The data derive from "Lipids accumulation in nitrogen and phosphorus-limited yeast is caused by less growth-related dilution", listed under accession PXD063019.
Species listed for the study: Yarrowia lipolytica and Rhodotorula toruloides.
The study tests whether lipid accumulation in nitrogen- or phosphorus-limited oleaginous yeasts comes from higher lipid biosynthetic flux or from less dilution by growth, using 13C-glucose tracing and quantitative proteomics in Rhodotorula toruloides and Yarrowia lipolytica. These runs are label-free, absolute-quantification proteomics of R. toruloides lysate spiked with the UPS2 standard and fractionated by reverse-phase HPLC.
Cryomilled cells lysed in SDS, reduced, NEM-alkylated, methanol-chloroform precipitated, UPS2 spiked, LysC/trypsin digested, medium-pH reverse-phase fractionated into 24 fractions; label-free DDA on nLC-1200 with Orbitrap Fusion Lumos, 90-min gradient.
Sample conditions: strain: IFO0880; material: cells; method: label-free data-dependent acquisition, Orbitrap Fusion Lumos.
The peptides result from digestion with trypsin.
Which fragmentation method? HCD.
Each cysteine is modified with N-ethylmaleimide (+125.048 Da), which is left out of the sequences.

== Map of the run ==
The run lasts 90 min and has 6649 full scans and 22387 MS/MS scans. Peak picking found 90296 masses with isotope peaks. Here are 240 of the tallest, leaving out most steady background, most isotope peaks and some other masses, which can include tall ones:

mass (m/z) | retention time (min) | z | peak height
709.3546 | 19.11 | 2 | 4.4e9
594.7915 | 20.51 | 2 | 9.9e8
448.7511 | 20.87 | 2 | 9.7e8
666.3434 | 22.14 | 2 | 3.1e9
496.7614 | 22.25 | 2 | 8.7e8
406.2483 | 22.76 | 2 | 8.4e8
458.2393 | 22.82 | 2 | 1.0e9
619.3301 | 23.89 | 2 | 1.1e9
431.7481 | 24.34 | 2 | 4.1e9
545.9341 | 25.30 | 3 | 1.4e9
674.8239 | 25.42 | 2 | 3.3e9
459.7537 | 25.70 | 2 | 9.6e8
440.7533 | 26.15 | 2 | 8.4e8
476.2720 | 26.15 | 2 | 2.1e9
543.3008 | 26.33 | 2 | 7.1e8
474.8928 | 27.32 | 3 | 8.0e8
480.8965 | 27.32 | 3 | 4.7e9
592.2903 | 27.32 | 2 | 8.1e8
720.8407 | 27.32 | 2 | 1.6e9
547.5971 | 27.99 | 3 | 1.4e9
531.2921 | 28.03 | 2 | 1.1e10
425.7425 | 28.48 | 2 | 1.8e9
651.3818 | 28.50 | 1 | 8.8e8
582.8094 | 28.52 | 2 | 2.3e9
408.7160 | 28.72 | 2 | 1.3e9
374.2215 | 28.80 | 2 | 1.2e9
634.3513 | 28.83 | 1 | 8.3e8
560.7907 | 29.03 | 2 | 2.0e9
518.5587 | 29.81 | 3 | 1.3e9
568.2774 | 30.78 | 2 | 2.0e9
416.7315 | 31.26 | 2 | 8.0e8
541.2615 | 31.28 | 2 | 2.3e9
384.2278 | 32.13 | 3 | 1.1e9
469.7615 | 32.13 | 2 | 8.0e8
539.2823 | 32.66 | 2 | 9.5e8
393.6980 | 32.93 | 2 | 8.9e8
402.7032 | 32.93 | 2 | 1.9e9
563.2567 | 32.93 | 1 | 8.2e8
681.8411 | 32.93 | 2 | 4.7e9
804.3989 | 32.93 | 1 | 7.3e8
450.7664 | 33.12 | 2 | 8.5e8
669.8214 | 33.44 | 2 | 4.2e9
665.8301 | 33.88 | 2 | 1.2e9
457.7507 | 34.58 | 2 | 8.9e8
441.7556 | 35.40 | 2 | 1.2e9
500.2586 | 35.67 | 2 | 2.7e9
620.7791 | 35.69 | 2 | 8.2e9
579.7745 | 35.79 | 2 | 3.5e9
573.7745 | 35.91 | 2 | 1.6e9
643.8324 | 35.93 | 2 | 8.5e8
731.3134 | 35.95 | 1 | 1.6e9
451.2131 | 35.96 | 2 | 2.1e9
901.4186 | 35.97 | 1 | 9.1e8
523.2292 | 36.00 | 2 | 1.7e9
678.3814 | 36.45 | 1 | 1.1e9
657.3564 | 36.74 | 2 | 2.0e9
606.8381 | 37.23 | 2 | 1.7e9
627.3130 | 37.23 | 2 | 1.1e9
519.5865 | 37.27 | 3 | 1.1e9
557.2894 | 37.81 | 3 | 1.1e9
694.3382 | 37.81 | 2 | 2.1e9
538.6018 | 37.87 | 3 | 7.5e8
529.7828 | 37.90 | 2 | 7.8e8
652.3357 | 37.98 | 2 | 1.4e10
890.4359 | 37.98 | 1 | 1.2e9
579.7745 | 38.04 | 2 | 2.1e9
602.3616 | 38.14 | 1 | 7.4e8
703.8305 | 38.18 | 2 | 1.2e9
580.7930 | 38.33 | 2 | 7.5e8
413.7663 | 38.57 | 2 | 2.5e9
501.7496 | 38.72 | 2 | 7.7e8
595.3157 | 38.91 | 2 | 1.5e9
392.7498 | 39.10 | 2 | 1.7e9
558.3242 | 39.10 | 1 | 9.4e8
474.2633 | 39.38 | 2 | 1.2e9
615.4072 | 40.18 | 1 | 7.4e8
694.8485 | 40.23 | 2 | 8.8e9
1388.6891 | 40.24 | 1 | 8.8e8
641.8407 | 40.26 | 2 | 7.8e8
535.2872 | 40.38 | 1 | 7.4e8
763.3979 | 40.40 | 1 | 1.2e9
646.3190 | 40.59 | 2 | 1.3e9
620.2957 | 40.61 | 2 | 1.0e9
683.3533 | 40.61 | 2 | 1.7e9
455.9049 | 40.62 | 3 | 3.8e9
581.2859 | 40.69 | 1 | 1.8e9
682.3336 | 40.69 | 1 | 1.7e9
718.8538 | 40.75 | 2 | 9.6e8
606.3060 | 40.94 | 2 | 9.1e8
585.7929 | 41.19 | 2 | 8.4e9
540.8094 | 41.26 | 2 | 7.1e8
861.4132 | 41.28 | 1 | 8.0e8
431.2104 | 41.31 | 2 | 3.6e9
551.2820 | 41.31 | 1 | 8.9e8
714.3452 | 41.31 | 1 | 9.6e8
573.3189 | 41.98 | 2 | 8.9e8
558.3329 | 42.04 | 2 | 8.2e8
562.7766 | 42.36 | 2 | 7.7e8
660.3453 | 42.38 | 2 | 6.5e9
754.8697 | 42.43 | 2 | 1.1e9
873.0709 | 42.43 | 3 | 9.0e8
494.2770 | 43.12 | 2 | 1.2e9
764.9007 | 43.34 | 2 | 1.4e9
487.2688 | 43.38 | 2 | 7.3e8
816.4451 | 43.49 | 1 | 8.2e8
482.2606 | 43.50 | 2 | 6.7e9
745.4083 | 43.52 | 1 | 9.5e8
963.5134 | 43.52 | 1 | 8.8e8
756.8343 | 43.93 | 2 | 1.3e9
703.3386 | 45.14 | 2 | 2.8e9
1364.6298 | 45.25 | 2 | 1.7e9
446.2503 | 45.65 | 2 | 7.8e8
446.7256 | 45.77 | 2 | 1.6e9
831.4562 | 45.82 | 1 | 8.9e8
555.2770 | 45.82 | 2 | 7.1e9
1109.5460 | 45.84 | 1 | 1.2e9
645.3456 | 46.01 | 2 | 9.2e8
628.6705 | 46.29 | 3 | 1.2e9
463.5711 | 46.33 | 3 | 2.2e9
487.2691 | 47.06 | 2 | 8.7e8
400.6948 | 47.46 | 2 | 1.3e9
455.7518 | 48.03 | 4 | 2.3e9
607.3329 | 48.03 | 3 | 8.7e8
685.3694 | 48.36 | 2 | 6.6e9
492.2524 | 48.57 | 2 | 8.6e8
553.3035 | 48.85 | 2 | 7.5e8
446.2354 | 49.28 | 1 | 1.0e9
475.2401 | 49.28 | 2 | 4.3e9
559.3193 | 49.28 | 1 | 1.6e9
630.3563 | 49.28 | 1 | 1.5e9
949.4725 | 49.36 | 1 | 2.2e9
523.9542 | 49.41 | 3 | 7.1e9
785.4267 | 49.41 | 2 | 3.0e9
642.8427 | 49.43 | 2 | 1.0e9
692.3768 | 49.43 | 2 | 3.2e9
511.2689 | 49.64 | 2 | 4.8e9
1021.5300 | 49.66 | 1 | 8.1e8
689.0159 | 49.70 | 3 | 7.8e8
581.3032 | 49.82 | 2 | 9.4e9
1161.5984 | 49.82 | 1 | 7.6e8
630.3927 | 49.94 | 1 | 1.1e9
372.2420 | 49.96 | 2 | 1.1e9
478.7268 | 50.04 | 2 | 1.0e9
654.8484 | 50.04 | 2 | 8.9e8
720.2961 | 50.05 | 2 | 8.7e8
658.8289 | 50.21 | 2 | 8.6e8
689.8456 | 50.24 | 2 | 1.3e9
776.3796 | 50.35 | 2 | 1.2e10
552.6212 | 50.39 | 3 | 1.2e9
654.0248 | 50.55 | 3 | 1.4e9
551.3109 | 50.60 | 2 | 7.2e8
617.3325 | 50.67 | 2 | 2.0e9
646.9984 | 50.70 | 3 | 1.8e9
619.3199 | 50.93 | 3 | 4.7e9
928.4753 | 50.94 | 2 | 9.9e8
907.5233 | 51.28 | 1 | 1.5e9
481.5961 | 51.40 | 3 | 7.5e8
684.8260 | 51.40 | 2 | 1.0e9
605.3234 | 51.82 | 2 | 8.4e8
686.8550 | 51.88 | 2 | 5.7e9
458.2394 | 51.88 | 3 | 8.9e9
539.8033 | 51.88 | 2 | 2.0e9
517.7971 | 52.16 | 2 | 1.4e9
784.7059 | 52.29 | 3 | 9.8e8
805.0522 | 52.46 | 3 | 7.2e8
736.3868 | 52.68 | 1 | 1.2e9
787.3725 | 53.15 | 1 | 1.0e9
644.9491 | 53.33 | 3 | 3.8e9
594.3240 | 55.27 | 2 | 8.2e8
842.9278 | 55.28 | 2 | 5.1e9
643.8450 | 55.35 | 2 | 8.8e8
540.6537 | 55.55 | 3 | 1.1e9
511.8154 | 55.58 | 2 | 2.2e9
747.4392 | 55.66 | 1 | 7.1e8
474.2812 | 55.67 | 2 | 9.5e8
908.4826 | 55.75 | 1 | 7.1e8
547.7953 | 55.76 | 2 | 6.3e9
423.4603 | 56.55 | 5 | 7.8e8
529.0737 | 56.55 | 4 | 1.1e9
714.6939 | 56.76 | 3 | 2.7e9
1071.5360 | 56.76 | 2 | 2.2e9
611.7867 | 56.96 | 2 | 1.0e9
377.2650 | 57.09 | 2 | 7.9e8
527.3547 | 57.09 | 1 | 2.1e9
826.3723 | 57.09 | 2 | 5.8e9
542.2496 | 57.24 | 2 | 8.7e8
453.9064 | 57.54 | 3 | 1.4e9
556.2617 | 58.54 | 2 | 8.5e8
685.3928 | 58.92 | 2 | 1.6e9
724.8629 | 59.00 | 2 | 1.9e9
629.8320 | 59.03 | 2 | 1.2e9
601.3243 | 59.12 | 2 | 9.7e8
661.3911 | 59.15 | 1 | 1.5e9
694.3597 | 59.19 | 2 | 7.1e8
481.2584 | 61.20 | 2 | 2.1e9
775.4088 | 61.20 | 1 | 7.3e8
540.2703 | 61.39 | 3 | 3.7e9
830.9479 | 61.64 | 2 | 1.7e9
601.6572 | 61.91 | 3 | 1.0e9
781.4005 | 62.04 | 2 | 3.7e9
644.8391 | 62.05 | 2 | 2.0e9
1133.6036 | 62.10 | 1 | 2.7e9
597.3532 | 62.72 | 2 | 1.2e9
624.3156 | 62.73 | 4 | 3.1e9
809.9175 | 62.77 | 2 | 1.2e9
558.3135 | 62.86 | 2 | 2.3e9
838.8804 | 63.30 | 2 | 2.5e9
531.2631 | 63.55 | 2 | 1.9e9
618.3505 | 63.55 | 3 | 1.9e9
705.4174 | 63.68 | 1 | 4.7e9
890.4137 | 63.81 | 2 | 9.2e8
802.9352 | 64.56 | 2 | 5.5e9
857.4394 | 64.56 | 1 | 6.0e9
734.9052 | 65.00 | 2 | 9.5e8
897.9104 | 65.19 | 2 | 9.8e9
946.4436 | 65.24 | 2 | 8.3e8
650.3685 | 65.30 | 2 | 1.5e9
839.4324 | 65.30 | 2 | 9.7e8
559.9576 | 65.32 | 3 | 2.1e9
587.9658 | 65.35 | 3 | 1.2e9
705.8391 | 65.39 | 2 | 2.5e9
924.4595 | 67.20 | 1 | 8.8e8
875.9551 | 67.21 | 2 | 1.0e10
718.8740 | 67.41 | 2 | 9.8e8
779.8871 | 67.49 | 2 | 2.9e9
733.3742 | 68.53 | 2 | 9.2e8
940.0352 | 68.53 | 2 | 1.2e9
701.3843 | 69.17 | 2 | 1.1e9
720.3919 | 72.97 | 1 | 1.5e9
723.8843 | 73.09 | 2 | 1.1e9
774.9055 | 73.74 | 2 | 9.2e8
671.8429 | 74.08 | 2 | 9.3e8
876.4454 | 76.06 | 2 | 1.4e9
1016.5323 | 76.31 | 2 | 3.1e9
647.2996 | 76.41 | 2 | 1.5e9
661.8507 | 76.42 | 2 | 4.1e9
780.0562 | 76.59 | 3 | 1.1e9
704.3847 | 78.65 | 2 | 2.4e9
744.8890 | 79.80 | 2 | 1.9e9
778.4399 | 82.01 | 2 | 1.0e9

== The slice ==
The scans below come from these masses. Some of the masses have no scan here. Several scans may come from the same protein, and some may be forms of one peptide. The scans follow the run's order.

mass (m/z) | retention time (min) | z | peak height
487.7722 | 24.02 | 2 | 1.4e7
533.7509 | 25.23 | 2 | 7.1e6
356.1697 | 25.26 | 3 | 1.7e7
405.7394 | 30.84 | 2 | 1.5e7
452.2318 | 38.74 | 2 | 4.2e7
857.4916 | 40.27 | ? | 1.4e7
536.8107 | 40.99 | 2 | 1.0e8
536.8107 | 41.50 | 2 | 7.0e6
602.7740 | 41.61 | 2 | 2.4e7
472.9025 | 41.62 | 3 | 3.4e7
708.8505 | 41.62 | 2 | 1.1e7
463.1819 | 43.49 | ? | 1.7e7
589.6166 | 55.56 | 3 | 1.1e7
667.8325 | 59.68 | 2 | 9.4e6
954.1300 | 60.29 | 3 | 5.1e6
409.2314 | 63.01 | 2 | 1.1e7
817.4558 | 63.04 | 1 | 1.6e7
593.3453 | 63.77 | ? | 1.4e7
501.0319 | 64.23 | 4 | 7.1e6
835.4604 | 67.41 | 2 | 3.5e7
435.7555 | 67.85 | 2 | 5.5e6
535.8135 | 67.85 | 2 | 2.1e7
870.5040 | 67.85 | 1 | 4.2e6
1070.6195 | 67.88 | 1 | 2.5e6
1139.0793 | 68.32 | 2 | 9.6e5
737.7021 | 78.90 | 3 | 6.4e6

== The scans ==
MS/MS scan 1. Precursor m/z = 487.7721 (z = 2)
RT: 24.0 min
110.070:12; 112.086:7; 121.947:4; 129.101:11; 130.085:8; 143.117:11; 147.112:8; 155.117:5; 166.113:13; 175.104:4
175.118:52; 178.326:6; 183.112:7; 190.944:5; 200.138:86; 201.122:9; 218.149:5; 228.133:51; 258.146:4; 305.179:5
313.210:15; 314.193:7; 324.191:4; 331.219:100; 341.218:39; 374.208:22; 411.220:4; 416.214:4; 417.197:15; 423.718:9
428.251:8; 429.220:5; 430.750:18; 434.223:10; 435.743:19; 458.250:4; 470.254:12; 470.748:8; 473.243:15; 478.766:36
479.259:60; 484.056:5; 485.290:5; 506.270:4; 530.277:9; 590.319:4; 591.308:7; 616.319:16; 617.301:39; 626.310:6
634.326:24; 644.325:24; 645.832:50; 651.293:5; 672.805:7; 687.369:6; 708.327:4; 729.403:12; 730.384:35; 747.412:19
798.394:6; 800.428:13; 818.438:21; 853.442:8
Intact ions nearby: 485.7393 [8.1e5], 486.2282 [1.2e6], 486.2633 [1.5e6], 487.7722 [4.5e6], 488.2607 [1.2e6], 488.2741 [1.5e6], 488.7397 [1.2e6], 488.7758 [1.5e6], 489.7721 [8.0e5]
Hits:
1) NLLSTDRR | 90%
Fragment assignments: 331.219: y2, 200.138: a2, 479.259: p-NH3^2, 175.118: y1, 228.133: b2, 341.218: b3, 617.301: y5-NH3, 478.766: p-H2O^2, 730.384: y6-NH3, 644.325: b6, 634.326: y5, 374.208: y6^2, 747.412: y6, 430.750: y7^2, 616.319: y5-H2O, 313.210: y2-H2O, 417.197: int(LSTD), 800.428: b7, 729.403: y6-H2O, 201.122: int(LS), 428.251: b4, 183.112: int(LS-H2O), 112.086: imm(R-NH3), 314.193: y2-NH3, 626.310: b6-H2O, 429.220: y3-NH3, 324.191: b3-NH3, 411.220: b4-NH3

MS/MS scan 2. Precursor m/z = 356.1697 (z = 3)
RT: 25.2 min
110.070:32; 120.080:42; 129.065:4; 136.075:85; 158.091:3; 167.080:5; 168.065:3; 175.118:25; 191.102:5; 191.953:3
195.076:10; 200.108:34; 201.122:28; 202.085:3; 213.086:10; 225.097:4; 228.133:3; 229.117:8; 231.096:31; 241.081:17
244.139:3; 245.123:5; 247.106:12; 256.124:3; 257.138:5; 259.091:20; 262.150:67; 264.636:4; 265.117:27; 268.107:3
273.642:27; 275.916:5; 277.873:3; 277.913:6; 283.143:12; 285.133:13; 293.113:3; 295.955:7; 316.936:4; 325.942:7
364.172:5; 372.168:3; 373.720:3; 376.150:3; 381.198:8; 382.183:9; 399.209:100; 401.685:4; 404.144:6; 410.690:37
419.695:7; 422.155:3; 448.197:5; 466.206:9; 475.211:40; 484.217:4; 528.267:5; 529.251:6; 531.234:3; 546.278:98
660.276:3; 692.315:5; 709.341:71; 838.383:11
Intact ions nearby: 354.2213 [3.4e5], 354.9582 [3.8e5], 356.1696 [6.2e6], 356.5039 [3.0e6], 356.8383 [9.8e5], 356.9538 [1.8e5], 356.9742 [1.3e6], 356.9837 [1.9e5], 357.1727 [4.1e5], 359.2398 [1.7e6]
Hits:
1) VEEYFHSR | 99%
Fragment assignments: 399.209: y3, 546.278: y4, 136.075: imm(Y), 709.341: y5, 262.150: y2, 120.080: imm(F), 475.211: y7-H2O^2, 410.690: y6-H2O^2, 200.108: y3^2, 110.070: imm(H), 231.096: int(EE-CO), 201.122: a2, 273.642: y4^2, 265.117: int(EY-CO), 175.118: y1, 259.091: int(EE), 241.081: int(EE-H2O), 285.133: int(FH), 838.383: y6, 382.183: y3-NH3, 381.198: y3-H2O, 229.117: b2, 419.695: y6^2, 529.251: y4-NH3, 404.144: int(EEY-H2O), 245.123: y2-NH3, 448.197: int(YFH), 692.315: y5-NH3, 257.138: int(FH-CO), 528.267: y4-H2O, 191.102: y3-H2O^2, 225.097: int(HS), 264.636: y4-H2O^2, 484.217: y7^2, 293.113: int(EY), 372.168: int(FHS), 244.139: y2-H2O, 422.155: int(EEY), 158.091: y1-NH3

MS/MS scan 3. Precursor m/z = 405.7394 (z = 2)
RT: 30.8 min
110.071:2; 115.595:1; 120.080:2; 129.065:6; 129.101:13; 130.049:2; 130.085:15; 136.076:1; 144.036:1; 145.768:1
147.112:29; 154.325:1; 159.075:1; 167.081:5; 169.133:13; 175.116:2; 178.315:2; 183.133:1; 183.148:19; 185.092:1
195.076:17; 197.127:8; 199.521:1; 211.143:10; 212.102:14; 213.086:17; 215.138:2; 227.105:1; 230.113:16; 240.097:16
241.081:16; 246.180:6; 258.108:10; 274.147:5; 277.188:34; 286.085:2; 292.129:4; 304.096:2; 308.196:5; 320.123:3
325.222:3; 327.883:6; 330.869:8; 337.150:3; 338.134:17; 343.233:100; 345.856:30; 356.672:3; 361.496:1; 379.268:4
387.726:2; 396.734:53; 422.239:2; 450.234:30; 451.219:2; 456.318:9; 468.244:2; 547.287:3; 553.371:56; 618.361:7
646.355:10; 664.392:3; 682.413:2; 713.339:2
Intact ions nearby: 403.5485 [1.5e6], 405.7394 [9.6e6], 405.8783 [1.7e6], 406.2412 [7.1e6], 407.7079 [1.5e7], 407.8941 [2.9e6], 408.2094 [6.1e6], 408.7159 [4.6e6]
Hits:
1) QEPLPVK | 99%
Fragment assignments: 343.233: y3, 553.371: y5, 396.734: p-H2O^2, 277.188: y5^2, 450.234: b4-H2O, 147.112: y1, 183.148: int(PL-CO), 338.134: b3-NH3, 230.113: a2, 241.081: b2-NH3, 240.097: b2-H2O, 130.085: y1-NH3, 129.101: y1-H2O, 169.133: int(PV-CO), 646.355: b6-H2O, 258.108: b2, 211.143: int(PL), 456.318: y4, 197.127: int(PV), 246.180: y2, 308.196: int(PLP), 547.287: b5-H2O, 337.150: b3-H2O, 325.222: y3-H2O, 451.219: b4-NH3, 468.244: b4, 682.413: y6

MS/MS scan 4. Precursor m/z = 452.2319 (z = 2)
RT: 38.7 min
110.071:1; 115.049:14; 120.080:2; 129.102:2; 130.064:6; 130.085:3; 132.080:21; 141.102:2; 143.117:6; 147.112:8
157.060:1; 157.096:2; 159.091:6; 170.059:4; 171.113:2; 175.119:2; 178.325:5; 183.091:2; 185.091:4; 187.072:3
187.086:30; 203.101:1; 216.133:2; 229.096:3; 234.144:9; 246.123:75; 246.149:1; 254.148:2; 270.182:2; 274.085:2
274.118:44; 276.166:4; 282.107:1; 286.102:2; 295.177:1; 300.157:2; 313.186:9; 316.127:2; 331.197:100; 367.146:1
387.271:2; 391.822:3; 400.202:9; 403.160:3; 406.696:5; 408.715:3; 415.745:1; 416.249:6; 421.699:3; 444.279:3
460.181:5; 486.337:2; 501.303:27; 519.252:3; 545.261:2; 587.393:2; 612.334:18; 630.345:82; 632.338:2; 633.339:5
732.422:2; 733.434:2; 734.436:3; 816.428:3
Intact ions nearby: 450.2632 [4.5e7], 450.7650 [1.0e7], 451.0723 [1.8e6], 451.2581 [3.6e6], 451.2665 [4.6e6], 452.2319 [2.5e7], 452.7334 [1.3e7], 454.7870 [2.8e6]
Hits:
1) SWEGIPSK | 99%
Fragment assignments: 331.197: y3, 630.345: y6, 246.123: a2, 274.118: b2, 501.303: y5, 612.334: y6-H2O, 313.186: y3-H2O, 400.202: y7-NH3^2, 234.144: y2, 147.112: y1, 143.117: int(GI-CO), 159.091: imm(W), 460.181: b4, 185.091: int(PS), 130.085: y1-NH3, 444.279: y4, 408.715: y7^2, 187.072: int(EG), 816.428: y7, 403.160: b3, 216.133: y2-H2O, 129.102: y1-H2O, 316.127: int(WE), 171.113: int(GI), 157.096: int(PS-CO), 300.157: int(EGI)

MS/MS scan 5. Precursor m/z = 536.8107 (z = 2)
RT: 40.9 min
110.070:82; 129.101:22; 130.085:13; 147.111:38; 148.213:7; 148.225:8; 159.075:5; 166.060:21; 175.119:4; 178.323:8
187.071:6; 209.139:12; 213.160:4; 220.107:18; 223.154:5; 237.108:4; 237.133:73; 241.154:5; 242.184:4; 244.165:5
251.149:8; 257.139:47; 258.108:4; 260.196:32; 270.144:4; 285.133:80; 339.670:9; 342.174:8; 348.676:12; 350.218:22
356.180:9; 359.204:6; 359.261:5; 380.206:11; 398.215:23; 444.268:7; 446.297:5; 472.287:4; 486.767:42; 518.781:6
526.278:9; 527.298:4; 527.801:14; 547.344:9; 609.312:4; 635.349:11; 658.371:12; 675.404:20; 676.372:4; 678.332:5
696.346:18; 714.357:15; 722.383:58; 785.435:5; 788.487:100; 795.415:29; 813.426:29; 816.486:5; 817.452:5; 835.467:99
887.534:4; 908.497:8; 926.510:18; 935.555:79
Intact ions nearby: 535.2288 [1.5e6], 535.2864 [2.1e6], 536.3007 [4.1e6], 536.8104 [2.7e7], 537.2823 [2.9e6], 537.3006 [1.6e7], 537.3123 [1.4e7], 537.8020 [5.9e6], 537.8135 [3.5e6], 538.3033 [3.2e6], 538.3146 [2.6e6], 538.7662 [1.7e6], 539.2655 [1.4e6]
Hits:
1) HFIQTSVLK | 99%
Fragment assignments: 788.487: y7, 110.070: imm(H), 285.133: b2, 935.555: y8, 257.139: a2, 147.111: y1, 260.196: y2, 813.426: b7, 795.415: b7-H2O, 398.215: b3, 129.101: y1-H2O, 675.404: y6, 926.510: b8, 696.346: b6-H2O, 714.357: b6, 527.801: p-H2O^2, 130.085: y1-NH3, 658.371: y6-NH3, 348.676: b6-H2O^2, 380.206: b3-H2O, 547.344: y5, 526.278: b4, 908.497: b8-H2O, 446.297: y4, 785.435: a7, 359.261: y3, 609.312: b5-H2O, 213.160: int(VL), 242.184: y2-H2O

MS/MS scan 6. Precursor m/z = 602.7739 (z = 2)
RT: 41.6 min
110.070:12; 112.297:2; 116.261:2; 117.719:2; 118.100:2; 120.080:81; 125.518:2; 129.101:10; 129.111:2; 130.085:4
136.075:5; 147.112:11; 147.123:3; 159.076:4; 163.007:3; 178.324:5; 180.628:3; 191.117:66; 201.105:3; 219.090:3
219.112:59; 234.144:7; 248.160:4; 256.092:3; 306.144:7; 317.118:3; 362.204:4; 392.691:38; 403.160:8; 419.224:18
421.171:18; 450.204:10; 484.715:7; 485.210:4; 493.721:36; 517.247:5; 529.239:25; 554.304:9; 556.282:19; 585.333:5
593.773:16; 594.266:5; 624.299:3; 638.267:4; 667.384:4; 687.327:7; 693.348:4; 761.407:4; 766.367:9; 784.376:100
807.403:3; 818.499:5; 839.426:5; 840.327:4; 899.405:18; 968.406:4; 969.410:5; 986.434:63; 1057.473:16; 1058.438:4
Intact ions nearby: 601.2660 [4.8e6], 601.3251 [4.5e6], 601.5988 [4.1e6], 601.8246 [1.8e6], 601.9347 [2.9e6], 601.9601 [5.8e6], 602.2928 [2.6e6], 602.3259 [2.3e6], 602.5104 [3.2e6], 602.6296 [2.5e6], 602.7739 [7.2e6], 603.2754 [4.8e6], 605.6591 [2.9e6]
Hits:
1) FASDPMHGNTK | 99%
Fragment assignments: 784.376: y7, 120.080: imm(F), 191.117: a2, 986.434: y9, 219.112: b2, 392.691: y7^2, 493.721: y9^2, 529.239: y10^2, 556.282: y5, 419.224: y4, 421.171: b4, 899.405: y8, 593.773: p-H2O^2, 1057.473: y10, 110.070: imm(H), 147.112: y1, 450.204: y8^2, 129.101: y1-H2O, 766.367: y7-H2O, 403.160: b4-H2O, 484.715: y9-H2O^2, 687.327: y6, 306.144: b3, 594.266: p-NH3^2, 969.410: y9-NH3, 485.210: y9-NH3^2, 130.085: y1-NH3, 638.267: int(PMHGNT), 248.160: y2, 362.204: y3, 1058.438: b10, 159.076: int(AS), 201.105: b2-H2O

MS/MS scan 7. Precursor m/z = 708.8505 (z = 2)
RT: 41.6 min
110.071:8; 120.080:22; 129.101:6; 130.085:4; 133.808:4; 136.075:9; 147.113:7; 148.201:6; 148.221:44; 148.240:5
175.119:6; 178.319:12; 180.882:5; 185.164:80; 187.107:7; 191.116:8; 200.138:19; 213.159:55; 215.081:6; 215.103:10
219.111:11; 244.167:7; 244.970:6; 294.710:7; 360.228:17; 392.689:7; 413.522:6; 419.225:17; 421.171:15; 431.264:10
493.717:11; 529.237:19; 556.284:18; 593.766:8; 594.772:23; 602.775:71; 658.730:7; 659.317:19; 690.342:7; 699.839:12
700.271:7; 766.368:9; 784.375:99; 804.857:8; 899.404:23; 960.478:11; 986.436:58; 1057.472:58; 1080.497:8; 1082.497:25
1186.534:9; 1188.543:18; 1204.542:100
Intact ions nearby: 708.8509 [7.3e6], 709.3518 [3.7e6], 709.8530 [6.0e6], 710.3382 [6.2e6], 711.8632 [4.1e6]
Relative to scan 6, this peptide measures about 212.15 Da heavier. The two peak together, so the shorter may have broken off the longer in the ion source. The peaks in common include that scan's y5, y7, y7^2, y8, y9, y9^2, y10 and y10^2. Moved by the same mass: that scan's b2 to 431.264 (b4 here).
Hits:
1) VIFASDPMHGNTK | 99%
Fragment assignments: 1204.542: y11, 784.375: y7, 185.164: a2, 602.775: y11^2, 1057.472: y10, 986.436: y9, 213.159: b2, 899.404: y8, 120.080: imm(F), 529.237: y10^2, 659.317: y12^2, 556.284: y5, 360.228: b3, 419.225: y4, 421.171: int(FASD), 699.839: p-H2O^2, 493.717: y9^2, 219.111: int(FA), 431.264: b4, 1186.534: y11-H2O, 766.368: y7-H2O, 593.766: y11-H2O^2, 110.071: imm(H), 191.116: int(FA-CO), 147.113: y1, 392.689: y7^2, 129.101: y1-H2O, 130.085: y1-NH3

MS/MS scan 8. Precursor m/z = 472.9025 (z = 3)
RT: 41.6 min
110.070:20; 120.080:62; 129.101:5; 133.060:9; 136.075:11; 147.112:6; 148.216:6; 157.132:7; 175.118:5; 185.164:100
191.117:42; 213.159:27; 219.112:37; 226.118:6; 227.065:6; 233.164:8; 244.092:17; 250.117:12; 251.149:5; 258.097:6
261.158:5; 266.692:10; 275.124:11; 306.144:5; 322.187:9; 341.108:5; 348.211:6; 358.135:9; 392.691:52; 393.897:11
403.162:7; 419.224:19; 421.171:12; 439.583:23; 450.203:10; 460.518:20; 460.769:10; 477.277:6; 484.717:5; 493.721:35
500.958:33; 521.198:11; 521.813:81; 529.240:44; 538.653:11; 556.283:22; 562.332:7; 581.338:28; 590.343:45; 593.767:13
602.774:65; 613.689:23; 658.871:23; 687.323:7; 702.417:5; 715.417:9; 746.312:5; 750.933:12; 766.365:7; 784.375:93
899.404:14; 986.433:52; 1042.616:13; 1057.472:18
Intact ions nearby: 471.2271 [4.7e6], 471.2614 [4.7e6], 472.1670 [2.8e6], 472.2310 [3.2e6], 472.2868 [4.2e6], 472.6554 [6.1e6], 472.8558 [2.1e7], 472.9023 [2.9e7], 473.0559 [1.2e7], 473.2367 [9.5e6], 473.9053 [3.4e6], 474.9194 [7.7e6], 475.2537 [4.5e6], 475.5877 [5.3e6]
Same neutral mass as scan 7, at another charge and at about the same time. The peaks in common include that scan's y7, y7^2, y8, y9, y9^2, y10, y10^2 and y11^2.
Hits:
1) VIFASDPMHGNTK | 99%
Fragment assignments: 185.164: a2, 784.375: y7, 602.774: y11^2, 120.080: imm(F), 986.433: y9, 392.691: y7^2, 529.240: y10^2, 191.117: int(FA-CO), 219.112: int(FA), 493.721: y9^2, 213.159: b2, 556.283: y5, 110.070: imm(H), 419.224: y4, 1057.472: y10, 899.404: y8, 593.767: y11-H2O^2, 421.171: int(FASD), 450.203: y8^2, 233.164: int(IF-CO), 766.365: y7-H2O, 687.323: y6, 147.112: y1, 306.144: int(FAS), 484.717: y9-H2O^2, 129.101: y1-H2O, 261.158: int(IF)

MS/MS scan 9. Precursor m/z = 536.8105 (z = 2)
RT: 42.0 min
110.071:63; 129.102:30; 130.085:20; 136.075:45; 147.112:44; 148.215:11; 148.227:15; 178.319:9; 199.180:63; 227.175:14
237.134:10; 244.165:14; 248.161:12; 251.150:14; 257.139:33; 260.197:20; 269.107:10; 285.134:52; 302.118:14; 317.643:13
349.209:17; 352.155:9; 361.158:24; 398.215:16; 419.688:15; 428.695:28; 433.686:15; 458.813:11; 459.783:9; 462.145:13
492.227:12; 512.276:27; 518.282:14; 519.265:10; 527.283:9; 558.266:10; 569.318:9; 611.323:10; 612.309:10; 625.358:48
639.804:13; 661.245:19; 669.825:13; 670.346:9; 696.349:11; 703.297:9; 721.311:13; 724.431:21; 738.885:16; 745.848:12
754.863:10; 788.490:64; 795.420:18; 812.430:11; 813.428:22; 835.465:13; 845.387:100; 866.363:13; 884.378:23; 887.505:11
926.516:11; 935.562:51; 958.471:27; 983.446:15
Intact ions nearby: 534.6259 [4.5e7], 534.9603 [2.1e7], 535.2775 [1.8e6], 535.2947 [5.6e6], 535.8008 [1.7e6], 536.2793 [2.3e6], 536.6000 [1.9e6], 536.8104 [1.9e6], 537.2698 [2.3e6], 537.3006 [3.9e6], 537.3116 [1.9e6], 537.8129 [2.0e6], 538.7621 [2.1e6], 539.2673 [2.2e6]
Same precursor as scan 5. Recurring here: scan 5's b2, b3, b7, b8, y1, y2, y7 and y8.
Hits:
1) HFIQTSVLK | 99%
Fragment assignments: 788.490: y7, 110.071: imm(H), 285.134: b2, 935.562: y8, 147.112: y1, 257.139: a2, 129.102: y1-H2O, 813.428: b7, 260.197: y2, 130.085: y1-NH3, 795.420: b7-H2O, 398.215: b3, 926.516: b8, 696.349: b6-H2O
Further peaks fit a co-eluting peptide: MHLHDSYVLYTTK (3+, m/z 536.60): 248.161: y2, 269.107: b2, 349.209: y3, 512.276: y4, 625.358: y5, 721.311: b6, 884.378: b7, 983.446: b8

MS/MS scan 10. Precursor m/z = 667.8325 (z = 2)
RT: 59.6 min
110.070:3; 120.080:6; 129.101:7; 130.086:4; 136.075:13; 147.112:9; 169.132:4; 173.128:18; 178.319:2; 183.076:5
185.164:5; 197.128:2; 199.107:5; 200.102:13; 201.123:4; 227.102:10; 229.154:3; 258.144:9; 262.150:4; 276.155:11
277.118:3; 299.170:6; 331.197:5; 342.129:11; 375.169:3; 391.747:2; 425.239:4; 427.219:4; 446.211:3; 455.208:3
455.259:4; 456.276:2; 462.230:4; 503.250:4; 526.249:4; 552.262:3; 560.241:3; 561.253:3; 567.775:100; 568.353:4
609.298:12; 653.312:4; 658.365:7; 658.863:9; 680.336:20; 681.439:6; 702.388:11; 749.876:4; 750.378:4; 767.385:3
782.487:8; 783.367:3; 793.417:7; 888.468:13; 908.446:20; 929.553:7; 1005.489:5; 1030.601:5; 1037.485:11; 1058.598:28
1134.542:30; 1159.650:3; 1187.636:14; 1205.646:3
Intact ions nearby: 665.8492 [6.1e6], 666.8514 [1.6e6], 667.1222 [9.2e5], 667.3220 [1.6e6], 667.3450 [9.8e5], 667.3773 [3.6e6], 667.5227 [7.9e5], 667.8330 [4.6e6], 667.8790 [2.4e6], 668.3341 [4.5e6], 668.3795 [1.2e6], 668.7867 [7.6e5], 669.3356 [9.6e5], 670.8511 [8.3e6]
Hits:
1) SIPEDIAFAESR | 99%
Fragment assignments: 567.775: y10^2, 1134.542: y10, 680.336: y6, 908.446: y8, 173.128: a2, 609.298: y5, 342.129: int(PED), 1037.485: y9, 227.102: int(PE), 793.417: y7, 120.080: imm(F), 199.107: int(PE-CO), 262.150: y2, 427.219: b4, 201.123: b2, 526.249: int(PEDIA), 462.230: y4, 446.211: y8-NH3^2

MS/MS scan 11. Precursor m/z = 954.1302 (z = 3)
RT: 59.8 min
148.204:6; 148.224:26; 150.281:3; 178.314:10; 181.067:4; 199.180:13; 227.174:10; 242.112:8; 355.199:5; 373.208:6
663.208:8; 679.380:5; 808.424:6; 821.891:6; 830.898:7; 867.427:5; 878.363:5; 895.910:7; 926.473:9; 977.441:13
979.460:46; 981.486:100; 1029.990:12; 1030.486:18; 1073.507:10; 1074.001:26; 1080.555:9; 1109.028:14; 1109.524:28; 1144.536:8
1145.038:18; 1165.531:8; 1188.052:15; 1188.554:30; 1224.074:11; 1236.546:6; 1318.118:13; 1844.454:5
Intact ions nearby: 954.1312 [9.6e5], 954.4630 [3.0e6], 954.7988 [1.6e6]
Hits:
1) LLSTASAASTPAGPSSDEHVPPLSCPSR | 90%
Fragment assignments: 981.486: y8, 979.460: y18^2, 1188.554: y23^2+i, 1109.524: y21^2+i, 1074.001: y20^2+i, 1145.038: y22^2+i, 1030.486: y19^2+i, 1188.052: y23^2, 1109.028: y21^2, 199.180: a2, 1029.990: y19^2, 1073.507: y20^2, 227.174: b2, 1080.555: y9, 1144.536: y22^2, 373.208: int(LSTA)

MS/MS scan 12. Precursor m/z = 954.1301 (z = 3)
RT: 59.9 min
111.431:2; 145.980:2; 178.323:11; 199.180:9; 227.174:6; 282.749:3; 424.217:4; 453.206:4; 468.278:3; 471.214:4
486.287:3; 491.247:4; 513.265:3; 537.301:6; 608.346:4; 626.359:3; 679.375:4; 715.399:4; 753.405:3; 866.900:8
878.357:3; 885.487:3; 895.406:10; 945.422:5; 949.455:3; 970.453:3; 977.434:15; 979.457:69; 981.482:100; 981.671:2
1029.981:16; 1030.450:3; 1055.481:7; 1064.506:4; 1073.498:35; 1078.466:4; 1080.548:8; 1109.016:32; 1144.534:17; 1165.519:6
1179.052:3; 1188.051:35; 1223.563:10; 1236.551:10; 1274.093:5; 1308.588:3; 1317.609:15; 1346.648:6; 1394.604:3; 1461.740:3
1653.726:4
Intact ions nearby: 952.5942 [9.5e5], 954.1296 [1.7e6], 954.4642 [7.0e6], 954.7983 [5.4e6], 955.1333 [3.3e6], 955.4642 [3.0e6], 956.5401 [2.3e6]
The same precursor as scan 11 and at about the same time. Shared peaks include that scan's y8, y9, y18^2, y19^2, y20^2, y21^2, y22^2 and y23^2.
Hits:
1) LLSTASAASTPAGPSSDEHVPPLSCPSR | 99%
Fragment assignments: 981.482: y8, 979.457: y18^2, 1073.498: y20^2, 1188.051: y23^2, 1109.016: y21^2, 1144.534: y22^2, 1029.981: y19^2, 1317.609: y26^2, 1223.563: y24^2, 895.406: y16^2, 199.180: a2, 866.900: y15^2, 1080.548: y9, 1346.648: y11, 227.174: b2, 1274.093: y25^2, 491.247: y8^2, 715.399: b8, 1179.052: y23-H2O^2, 970.453: y18-H2O^2, 468.278: b5-H2O, 486.287: b5

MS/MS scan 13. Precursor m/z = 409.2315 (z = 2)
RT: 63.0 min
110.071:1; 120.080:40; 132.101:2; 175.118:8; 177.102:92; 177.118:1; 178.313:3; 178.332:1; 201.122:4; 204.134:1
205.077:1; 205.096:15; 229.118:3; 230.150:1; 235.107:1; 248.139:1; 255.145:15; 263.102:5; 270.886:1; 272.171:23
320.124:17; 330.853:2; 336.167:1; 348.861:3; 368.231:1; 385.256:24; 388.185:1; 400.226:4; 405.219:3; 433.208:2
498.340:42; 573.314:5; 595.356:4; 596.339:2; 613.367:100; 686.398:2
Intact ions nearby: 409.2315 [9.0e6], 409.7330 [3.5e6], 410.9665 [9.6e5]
Hits:
1) GFDLLPR | 99%
Fragment assignments: 613.367: y5, 177.102: a2, 498.340: y4, 120.080: imm(F), 385.256: y3, 272.171: y2, 320.124: b3, 205.096: b2, 255.145: y2-NH3, 175.118: y1, 263.102: int(FD), 201.122: int(DL-CO), 595.356: y5-H2O, 400.226: p-H2O^2, 229.118: int(DL), 596.339: y5-NH3, 433.208: b4, 368.231: y3-NH3, 235.107: int(FD-CO)

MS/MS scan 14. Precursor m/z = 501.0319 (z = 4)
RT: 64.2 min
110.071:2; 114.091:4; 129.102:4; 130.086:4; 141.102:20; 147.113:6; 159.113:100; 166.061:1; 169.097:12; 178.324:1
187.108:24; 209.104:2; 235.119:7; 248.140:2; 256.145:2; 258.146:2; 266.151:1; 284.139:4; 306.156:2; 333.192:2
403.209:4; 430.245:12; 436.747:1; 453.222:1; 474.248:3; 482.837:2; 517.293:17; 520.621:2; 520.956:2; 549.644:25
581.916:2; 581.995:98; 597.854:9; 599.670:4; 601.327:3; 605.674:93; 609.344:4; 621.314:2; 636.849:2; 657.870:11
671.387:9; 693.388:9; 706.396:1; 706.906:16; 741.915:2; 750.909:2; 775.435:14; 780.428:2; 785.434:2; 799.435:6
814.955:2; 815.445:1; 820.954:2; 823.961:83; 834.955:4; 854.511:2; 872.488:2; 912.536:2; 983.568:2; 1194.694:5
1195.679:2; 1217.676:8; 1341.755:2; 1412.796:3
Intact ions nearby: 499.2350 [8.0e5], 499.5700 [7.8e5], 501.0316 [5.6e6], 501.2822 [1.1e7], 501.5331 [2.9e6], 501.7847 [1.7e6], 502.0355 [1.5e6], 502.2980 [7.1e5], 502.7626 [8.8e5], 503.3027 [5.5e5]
Hits:
1) SVAPPHAFPSRPTLLPWK | 99%
Fragment assignments: 159.113: a2, 581.995: y15^3, 605.674: y16^3, 823.961: y14^2, 549.644: y14^3, 187.108: b2, 517.293: y13^3, 706.906: y12^2, 775.435: y13^2, 430.245: y3, 169.097: b2-H2O, 597.854: y10^2, 671.387: y11^2, 235.119: int(PH), 147.113: y1, 1194.694: y10, 284.139: int(PW), 130.086: y1-NH3, 129.102: y1-H2O, 403.209: int(APPH), 1412.796: y12, 333.192: y2, 854.511: y7, 1341.755: y11, 872.488: y15^2, 110.071: imm(H), 258.146: b3, 209.104: int(HA), 814.955: y14-H2O^2, 306.156: int(PHA), 256.145: int(PW-CO), 453.222: int(PHAF), 815.445: y14-NH3^2, 436.747: y15^4, 266.151: int(APP)

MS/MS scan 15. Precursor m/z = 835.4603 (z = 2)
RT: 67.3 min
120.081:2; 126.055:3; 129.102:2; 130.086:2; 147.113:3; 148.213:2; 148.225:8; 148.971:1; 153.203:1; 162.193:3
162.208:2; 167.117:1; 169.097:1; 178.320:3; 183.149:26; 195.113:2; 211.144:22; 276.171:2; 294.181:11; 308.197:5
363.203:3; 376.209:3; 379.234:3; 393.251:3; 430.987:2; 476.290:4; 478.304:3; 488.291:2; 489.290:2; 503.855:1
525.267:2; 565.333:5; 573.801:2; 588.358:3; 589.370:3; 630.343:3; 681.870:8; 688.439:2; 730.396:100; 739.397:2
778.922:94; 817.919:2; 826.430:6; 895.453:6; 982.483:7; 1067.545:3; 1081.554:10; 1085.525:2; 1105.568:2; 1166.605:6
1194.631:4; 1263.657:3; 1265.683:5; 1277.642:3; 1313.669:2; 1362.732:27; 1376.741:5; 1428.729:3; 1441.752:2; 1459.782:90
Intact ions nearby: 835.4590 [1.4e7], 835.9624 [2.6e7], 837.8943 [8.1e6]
Hits:
1) LPPPAIVSNTDTAVFK | 99%
Fragment assignments: 730.396: y14^2, 778.922: y15^2, 1459.782: y14, 1362.732: y13, 183.149: a2, 211.144: b2, 294.181: y2, 1081.554: y10, 681.870: y13^2, 982.483: y9, 895.453: y8, 308.197: b3, 1265.683: y12, 565.333: y5, 1376.741: b14, 476.290: b5, 1194.631: y11, 147.113: y1, 393.251: y3, 478.304: int(PPAIV), 379.234: int(PPAI), 589.370: b6, 363.203: int(PPPA), 688.439: b7, 120.081: imm(F), 130.086: y1-NH3, 1441.752: y14-H2O, 195.113: int(PP), 129.102: y1-H2O, 276.171: y2-H2O, 169.097: int(PA), 167.117: int(PP-CO)

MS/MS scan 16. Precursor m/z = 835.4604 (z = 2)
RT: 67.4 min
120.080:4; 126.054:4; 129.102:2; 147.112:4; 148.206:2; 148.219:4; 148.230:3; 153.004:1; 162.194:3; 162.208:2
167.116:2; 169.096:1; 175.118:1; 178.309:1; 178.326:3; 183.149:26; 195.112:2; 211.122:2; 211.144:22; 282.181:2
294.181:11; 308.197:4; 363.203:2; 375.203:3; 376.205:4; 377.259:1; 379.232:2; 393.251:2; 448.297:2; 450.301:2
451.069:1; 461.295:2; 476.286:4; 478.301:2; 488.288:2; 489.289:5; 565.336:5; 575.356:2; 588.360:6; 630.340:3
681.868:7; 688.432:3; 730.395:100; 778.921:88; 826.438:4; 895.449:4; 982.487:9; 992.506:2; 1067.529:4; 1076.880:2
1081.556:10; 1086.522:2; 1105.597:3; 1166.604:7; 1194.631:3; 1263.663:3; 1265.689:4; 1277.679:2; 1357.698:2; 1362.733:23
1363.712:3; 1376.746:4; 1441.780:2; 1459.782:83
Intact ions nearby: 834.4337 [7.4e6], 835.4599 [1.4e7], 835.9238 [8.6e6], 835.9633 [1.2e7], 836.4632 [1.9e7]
The same precursor as scan 15 and at about the same time. Recurring here: that scan's y10, y11, y12, y13, y13^2, y14, y14^2 and y15^2.
Hits:
1) LPPPAIVSNTDTAVFK | 99%
Fragment assignments: 730.395: y14^2, 778.921: y15^2, 1459.782: y14, 183.149: a2, 1362.733: y13, 211.144: b2, 294.181: y2, 1081.556: y10, 982.487: y9, 681.868: y13^2, 565.336: y5, 895.449: y8, 476.286: b5, 1376.746: b14, 308.197: b3, 120.080: imm(F), 1265.689: y12, 147.112: y1, 688.432: b7, 1194.631: y11, 1105.597: b11, 195.112: int(PP), 1441.780: y14-H2O, 282.181: int(PAI), 575.356: int(PPPAIV), 1277.679: b13, 478.301: int(PPAIV), 393.251: y3, 363.203: int(PPPA), 379.232: int(PPAI), 129.102: y1-H2O, 167.116: int(PP-CO), 169.096: int(PA)

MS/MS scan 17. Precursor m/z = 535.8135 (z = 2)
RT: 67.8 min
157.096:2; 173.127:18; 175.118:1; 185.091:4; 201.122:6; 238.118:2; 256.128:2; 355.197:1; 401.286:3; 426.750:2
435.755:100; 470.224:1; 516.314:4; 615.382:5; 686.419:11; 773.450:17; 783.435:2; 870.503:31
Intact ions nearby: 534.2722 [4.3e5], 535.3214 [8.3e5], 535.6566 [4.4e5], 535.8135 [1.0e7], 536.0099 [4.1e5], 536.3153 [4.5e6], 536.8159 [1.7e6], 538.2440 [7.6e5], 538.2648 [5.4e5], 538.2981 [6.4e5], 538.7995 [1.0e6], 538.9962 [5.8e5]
Hits:
1) SLPSAVDILR | 99%
Fragment assignments: 435.755: y8^2, 870.503: y8, 173.127: a2, 773.450: y7, 686.419: y6, 201.122: b2, 615.382: y5, 516.314: y4, 185.091: int(PS), 401.286: y3, 426.750: y8-H2O^2, 256.128: int(PSA), 157.096: int(PS-CO), 238.118: int(PSA-H2O), 470.224: int(PSAVD), 355.197: int(PSAV), 175.118: y1

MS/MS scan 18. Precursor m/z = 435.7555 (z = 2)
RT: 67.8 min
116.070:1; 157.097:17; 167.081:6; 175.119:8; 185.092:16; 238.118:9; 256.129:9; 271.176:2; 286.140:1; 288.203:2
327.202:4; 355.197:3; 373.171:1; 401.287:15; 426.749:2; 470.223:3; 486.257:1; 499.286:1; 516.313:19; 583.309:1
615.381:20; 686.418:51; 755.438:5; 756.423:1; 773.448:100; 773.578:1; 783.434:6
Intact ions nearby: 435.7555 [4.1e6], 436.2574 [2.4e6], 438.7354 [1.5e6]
Compared with scan 17, this peptide measures about 200.12 Da lighter. The two peak together, so the shorter may have broken off the longer in the ion source. Shared peaks include scan 17's y1, y3, y4, y5, y6 and y7.
Hits:
1) PSAVDILR | 99%
Fragment assignments: 773.448: y7, 686.418: y6, 615.381: y5, 516.313: y4, 157.097: a2, 185.092: b2, 401.287: y3, 256.129: b3, 238.118: b3-H2O, 175.119: y1, 167.081: b2-H2O, 755.438: y7-H2O, 327.202: a4, 470.223: b5, 355.197: b4, 271.176: y2-NH3, 426.749: p-H2O^2, 288.203: y2, 373.171: int(SAVD), 286.140: int(AVD), 756.423: y7-NH3, 499.286: y4-NH3, 583.309: b6

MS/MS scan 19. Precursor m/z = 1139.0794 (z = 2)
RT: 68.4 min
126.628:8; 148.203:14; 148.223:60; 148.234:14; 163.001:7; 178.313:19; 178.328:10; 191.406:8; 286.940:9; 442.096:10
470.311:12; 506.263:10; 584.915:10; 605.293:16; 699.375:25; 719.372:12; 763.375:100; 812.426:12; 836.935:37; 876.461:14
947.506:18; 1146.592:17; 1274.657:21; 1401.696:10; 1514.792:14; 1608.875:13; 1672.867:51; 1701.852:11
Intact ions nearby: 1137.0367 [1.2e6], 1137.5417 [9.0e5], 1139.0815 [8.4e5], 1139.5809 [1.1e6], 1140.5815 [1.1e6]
Hits:
1) GLEYAAPTSIQAQAIPSIM[Oxidation]SGR | 90%
Fragment assignments: 763.375: y7, 1672.867: y16, 836.935: y16^2, 699.375: y7-CH4SO, 1274.657: y12, 947.506: y9, 1146.592: y11, 605.293: b6, 1514.792: b15, 876.461: y8, 1608.875: y16-CH4SO, 1401.696: b14

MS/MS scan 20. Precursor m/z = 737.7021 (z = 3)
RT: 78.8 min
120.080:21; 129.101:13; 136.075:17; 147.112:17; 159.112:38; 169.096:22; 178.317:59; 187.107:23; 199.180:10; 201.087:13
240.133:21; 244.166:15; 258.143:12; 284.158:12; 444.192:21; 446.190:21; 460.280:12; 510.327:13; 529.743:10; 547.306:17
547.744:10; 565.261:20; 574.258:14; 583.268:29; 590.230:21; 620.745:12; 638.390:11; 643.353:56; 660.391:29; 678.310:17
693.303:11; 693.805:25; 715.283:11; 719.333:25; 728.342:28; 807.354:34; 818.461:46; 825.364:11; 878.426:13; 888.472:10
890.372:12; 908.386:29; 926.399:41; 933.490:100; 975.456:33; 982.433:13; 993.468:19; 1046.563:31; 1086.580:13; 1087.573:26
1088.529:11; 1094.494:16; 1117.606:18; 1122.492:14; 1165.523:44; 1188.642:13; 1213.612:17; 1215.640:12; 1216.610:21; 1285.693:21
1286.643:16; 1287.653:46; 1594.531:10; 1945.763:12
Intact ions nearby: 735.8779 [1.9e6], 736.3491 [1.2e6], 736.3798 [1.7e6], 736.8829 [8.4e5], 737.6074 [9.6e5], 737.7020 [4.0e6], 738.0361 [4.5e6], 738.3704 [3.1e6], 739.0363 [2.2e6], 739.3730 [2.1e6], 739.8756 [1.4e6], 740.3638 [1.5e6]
Hits:
1) LHEDWGSTPAAIDSALSLAEK | 99%
Fragment assignments: 933.490: y9, 643.353: y13^2, 818.461: y8, 1165.523: b11, 926.399: b8, 807.354: b7-H2O, 1046.563: y10, 583.268: b11^2, 660.391: y6, 908.386: b8-H2O, 169.096: int(PA), 1285.693: y13, 240.133: int(PAA), 1117.606: y11, 147.112: y1, 547.306: y5, 1094.494: b10, 574.258: b11-H2O^2, 1188.642: y12, 129.101: y1-H2O, 201.087: int(AE), 258.143: y2-H2O, 460.280: y4, 825.364: b7, 547.744: b10^2

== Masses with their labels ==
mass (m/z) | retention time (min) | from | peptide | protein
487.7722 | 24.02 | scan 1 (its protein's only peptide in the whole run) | NLLSTDRR | Uncharacterized protein (A0A0K3CB89) (rests on one peptide)
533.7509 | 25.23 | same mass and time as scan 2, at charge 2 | VEEYFHSR | Protein kinase-like domain-containing protein (A0A2T0A5D2)
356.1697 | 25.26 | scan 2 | VEEYFHSR | Protein kinase-like domain-containing protein (A0A2T0A5D2)
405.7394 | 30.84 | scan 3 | QEPLPVK | THIF-type NAD/FAD binding fold domain-containing protein (A0A0K3CBB5)
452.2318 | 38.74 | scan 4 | SWEGIPSK | BY PROTMAP: gi|342319919|gb|EGU11864.1| Pre-mRNA-processing ATP-dependent RNA helicase PRP5 [Rhodotorula glutinis ATCC 204091] (A0A0K3CDE0)
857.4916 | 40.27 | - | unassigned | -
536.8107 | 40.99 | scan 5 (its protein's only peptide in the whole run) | HFIQTSVLK | tRNA (guanine(37)-N1)-methyltransferase (A0A0K3CK22) (rests on one peptide)
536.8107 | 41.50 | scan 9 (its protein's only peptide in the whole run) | HFIQTSVLK | tRNA (guanine(37)-N1)-methyltransferase (A0A0K3CK22) (rests on one peptide)
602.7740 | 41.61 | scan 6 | FASDPMHGNTK | Phospho-2-dehydro-3-deoxyheptonate aldolase (A0A0K3CLR7)
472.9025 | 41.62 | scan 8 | VIFASDPMHGNTK | Phospho-2-dehydro-3-deoxyheptonate aldolase (A0A0K3CLR7)
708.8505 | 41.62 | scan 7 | VIFASDPMHGNTK | Phospho-2-dehydro-3-deoxyheptonate aldolase (A0A0K3CLR7)
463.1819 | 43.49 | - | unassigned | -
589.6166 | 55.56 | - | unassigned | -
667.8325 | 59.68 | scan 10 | SIPEDIAFAESR | urease (A0A0K3CR89)
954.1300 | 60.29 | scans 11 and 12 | LLSTASAASTPAGPSSDEHVPPLSCPSR | Protein kinase-like domain-containing protein (A0A2T0A5D2)
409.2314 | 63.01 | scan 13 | GFDLLPR | urease (A0A0K3CR89)
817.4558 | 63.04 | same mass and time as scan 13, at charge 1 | GFDLLPR | urease (A0A0K3CR89)
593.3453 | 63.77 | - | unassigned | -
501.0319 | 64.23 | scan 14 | SVAPPHAFPSRPTLLPWK | THIF-type NAD/FAD binding fold domain-containing protein (A0A0K3CBB5)
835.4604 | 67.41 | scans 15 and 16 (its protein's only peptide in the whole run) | LPPPAIVSNTDTAVFK | BY PROTMAP: gi|472587409|gb|EMS24908.1| haloacid dehalogenase-like hydrolase [Rhodosporidium toruloides NP11] gi|647401340|emb|CDR47514.1| RHTO0S14e04588g1_1 [Rhodosporidium toruloides] (A0A0K3CAI8) (rests on one peptide)
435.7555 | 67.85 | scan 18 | PSAVDILR | BY PROTMAP: gi|342319919|gb|EGU11864.1| Pre-mRNA-processing ATP-dependent RNA helicase PRP5 [Rhodotorula glutinis ATCC 204091] (A0A0K3CDE0)
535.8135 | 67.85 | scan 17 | SLPSAVDILR | BY PROTMAP: gi|342319919|gb|EGU11864.1| Pre-mRNA-processing ATP-dependent RNA helicase PRP5 [Rhodotorula glutinis ATCC 204091] (A0A0K3CDE0)
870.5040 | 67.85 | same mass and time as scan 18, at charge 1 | PSAVDILR | BY PROTMAP: gi|342319919|gb|EGU11864.1| Pre-mRNA-processing ATP-dependent RNA helicase PRP5 [Rhodotorula glutinis ATCC 204091] (A0A0K3CDE0)
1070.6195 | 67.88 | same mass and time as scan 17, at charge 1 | SLPSAVDILR | BY PROTMAP: gi|342319919|gb|EGU11864.1| Pre-mRNA-processing ATP-dependent RNA helicase PRP5 [Rhodotorula glutinis ATCC 204091] (A0A0K3CDE0)
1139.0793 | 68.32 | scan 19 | GLEYAAPTSIQAQAIPSIM[Oxidation]SGR | BY PROTMAP: gi|342319919|gb|EGU11864.1| Pre-mRNA-processing ATP-dependent RNA helicase PRP5 [Rhodotorula glutinis ATCC 204091] (A0A0K3CDE0)
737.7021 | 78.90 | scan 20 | LHEDWGSTPAAIDSALSLAEK | urease (A0A0K3CR89)

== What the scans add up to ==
- Scans 2, 11 and 12: 2 peptides of Protein kinase-like domain-containing protein (AAT19DRAFT_15982, A0A2T0A5D2). These scans cover residues 341-348 and 559-586 of its 862 residues.
- Scans 3 and 14: 2 peptides of THIF-type NAD/FAD binding fold domain-containing protein (FGENESH: predicted gene_1.292, A0A0K3CBB5). These scans cover residues 369-375 and 420-437 of its 496 residues.
- Scans 4, 17, 18 and 19: 4 peptides of BY PROTMAP: gi|342319919|gb|EGU11864.1| Pre-mRNA-processing ATP-dependent RNA helicase PRP5 [Rhodotorula glutinis ATCC 204091] (FGENESH: predicted gene_2.226, A0A0K3CDE0). These scans cover residues 591-612, 1370-1377 and 1408-1417 of its 1534 residues.
- Scans 6, 7 and 8: 2 peptides of Phospho-2-dehydro-3-deoxyheptonate aldolase (FGENESH: predicted gene_7.397, A0A0K3CLR7). These scans cover residues 388-400 of its 521 residues.
- Scans 10, 13 and 20: 3 peptides of urease (FGENESH: predicted gene_15.132, A0A0K3CR89). These scans cover residues 2-8, 504-524 and 607-618 of its 869 residues.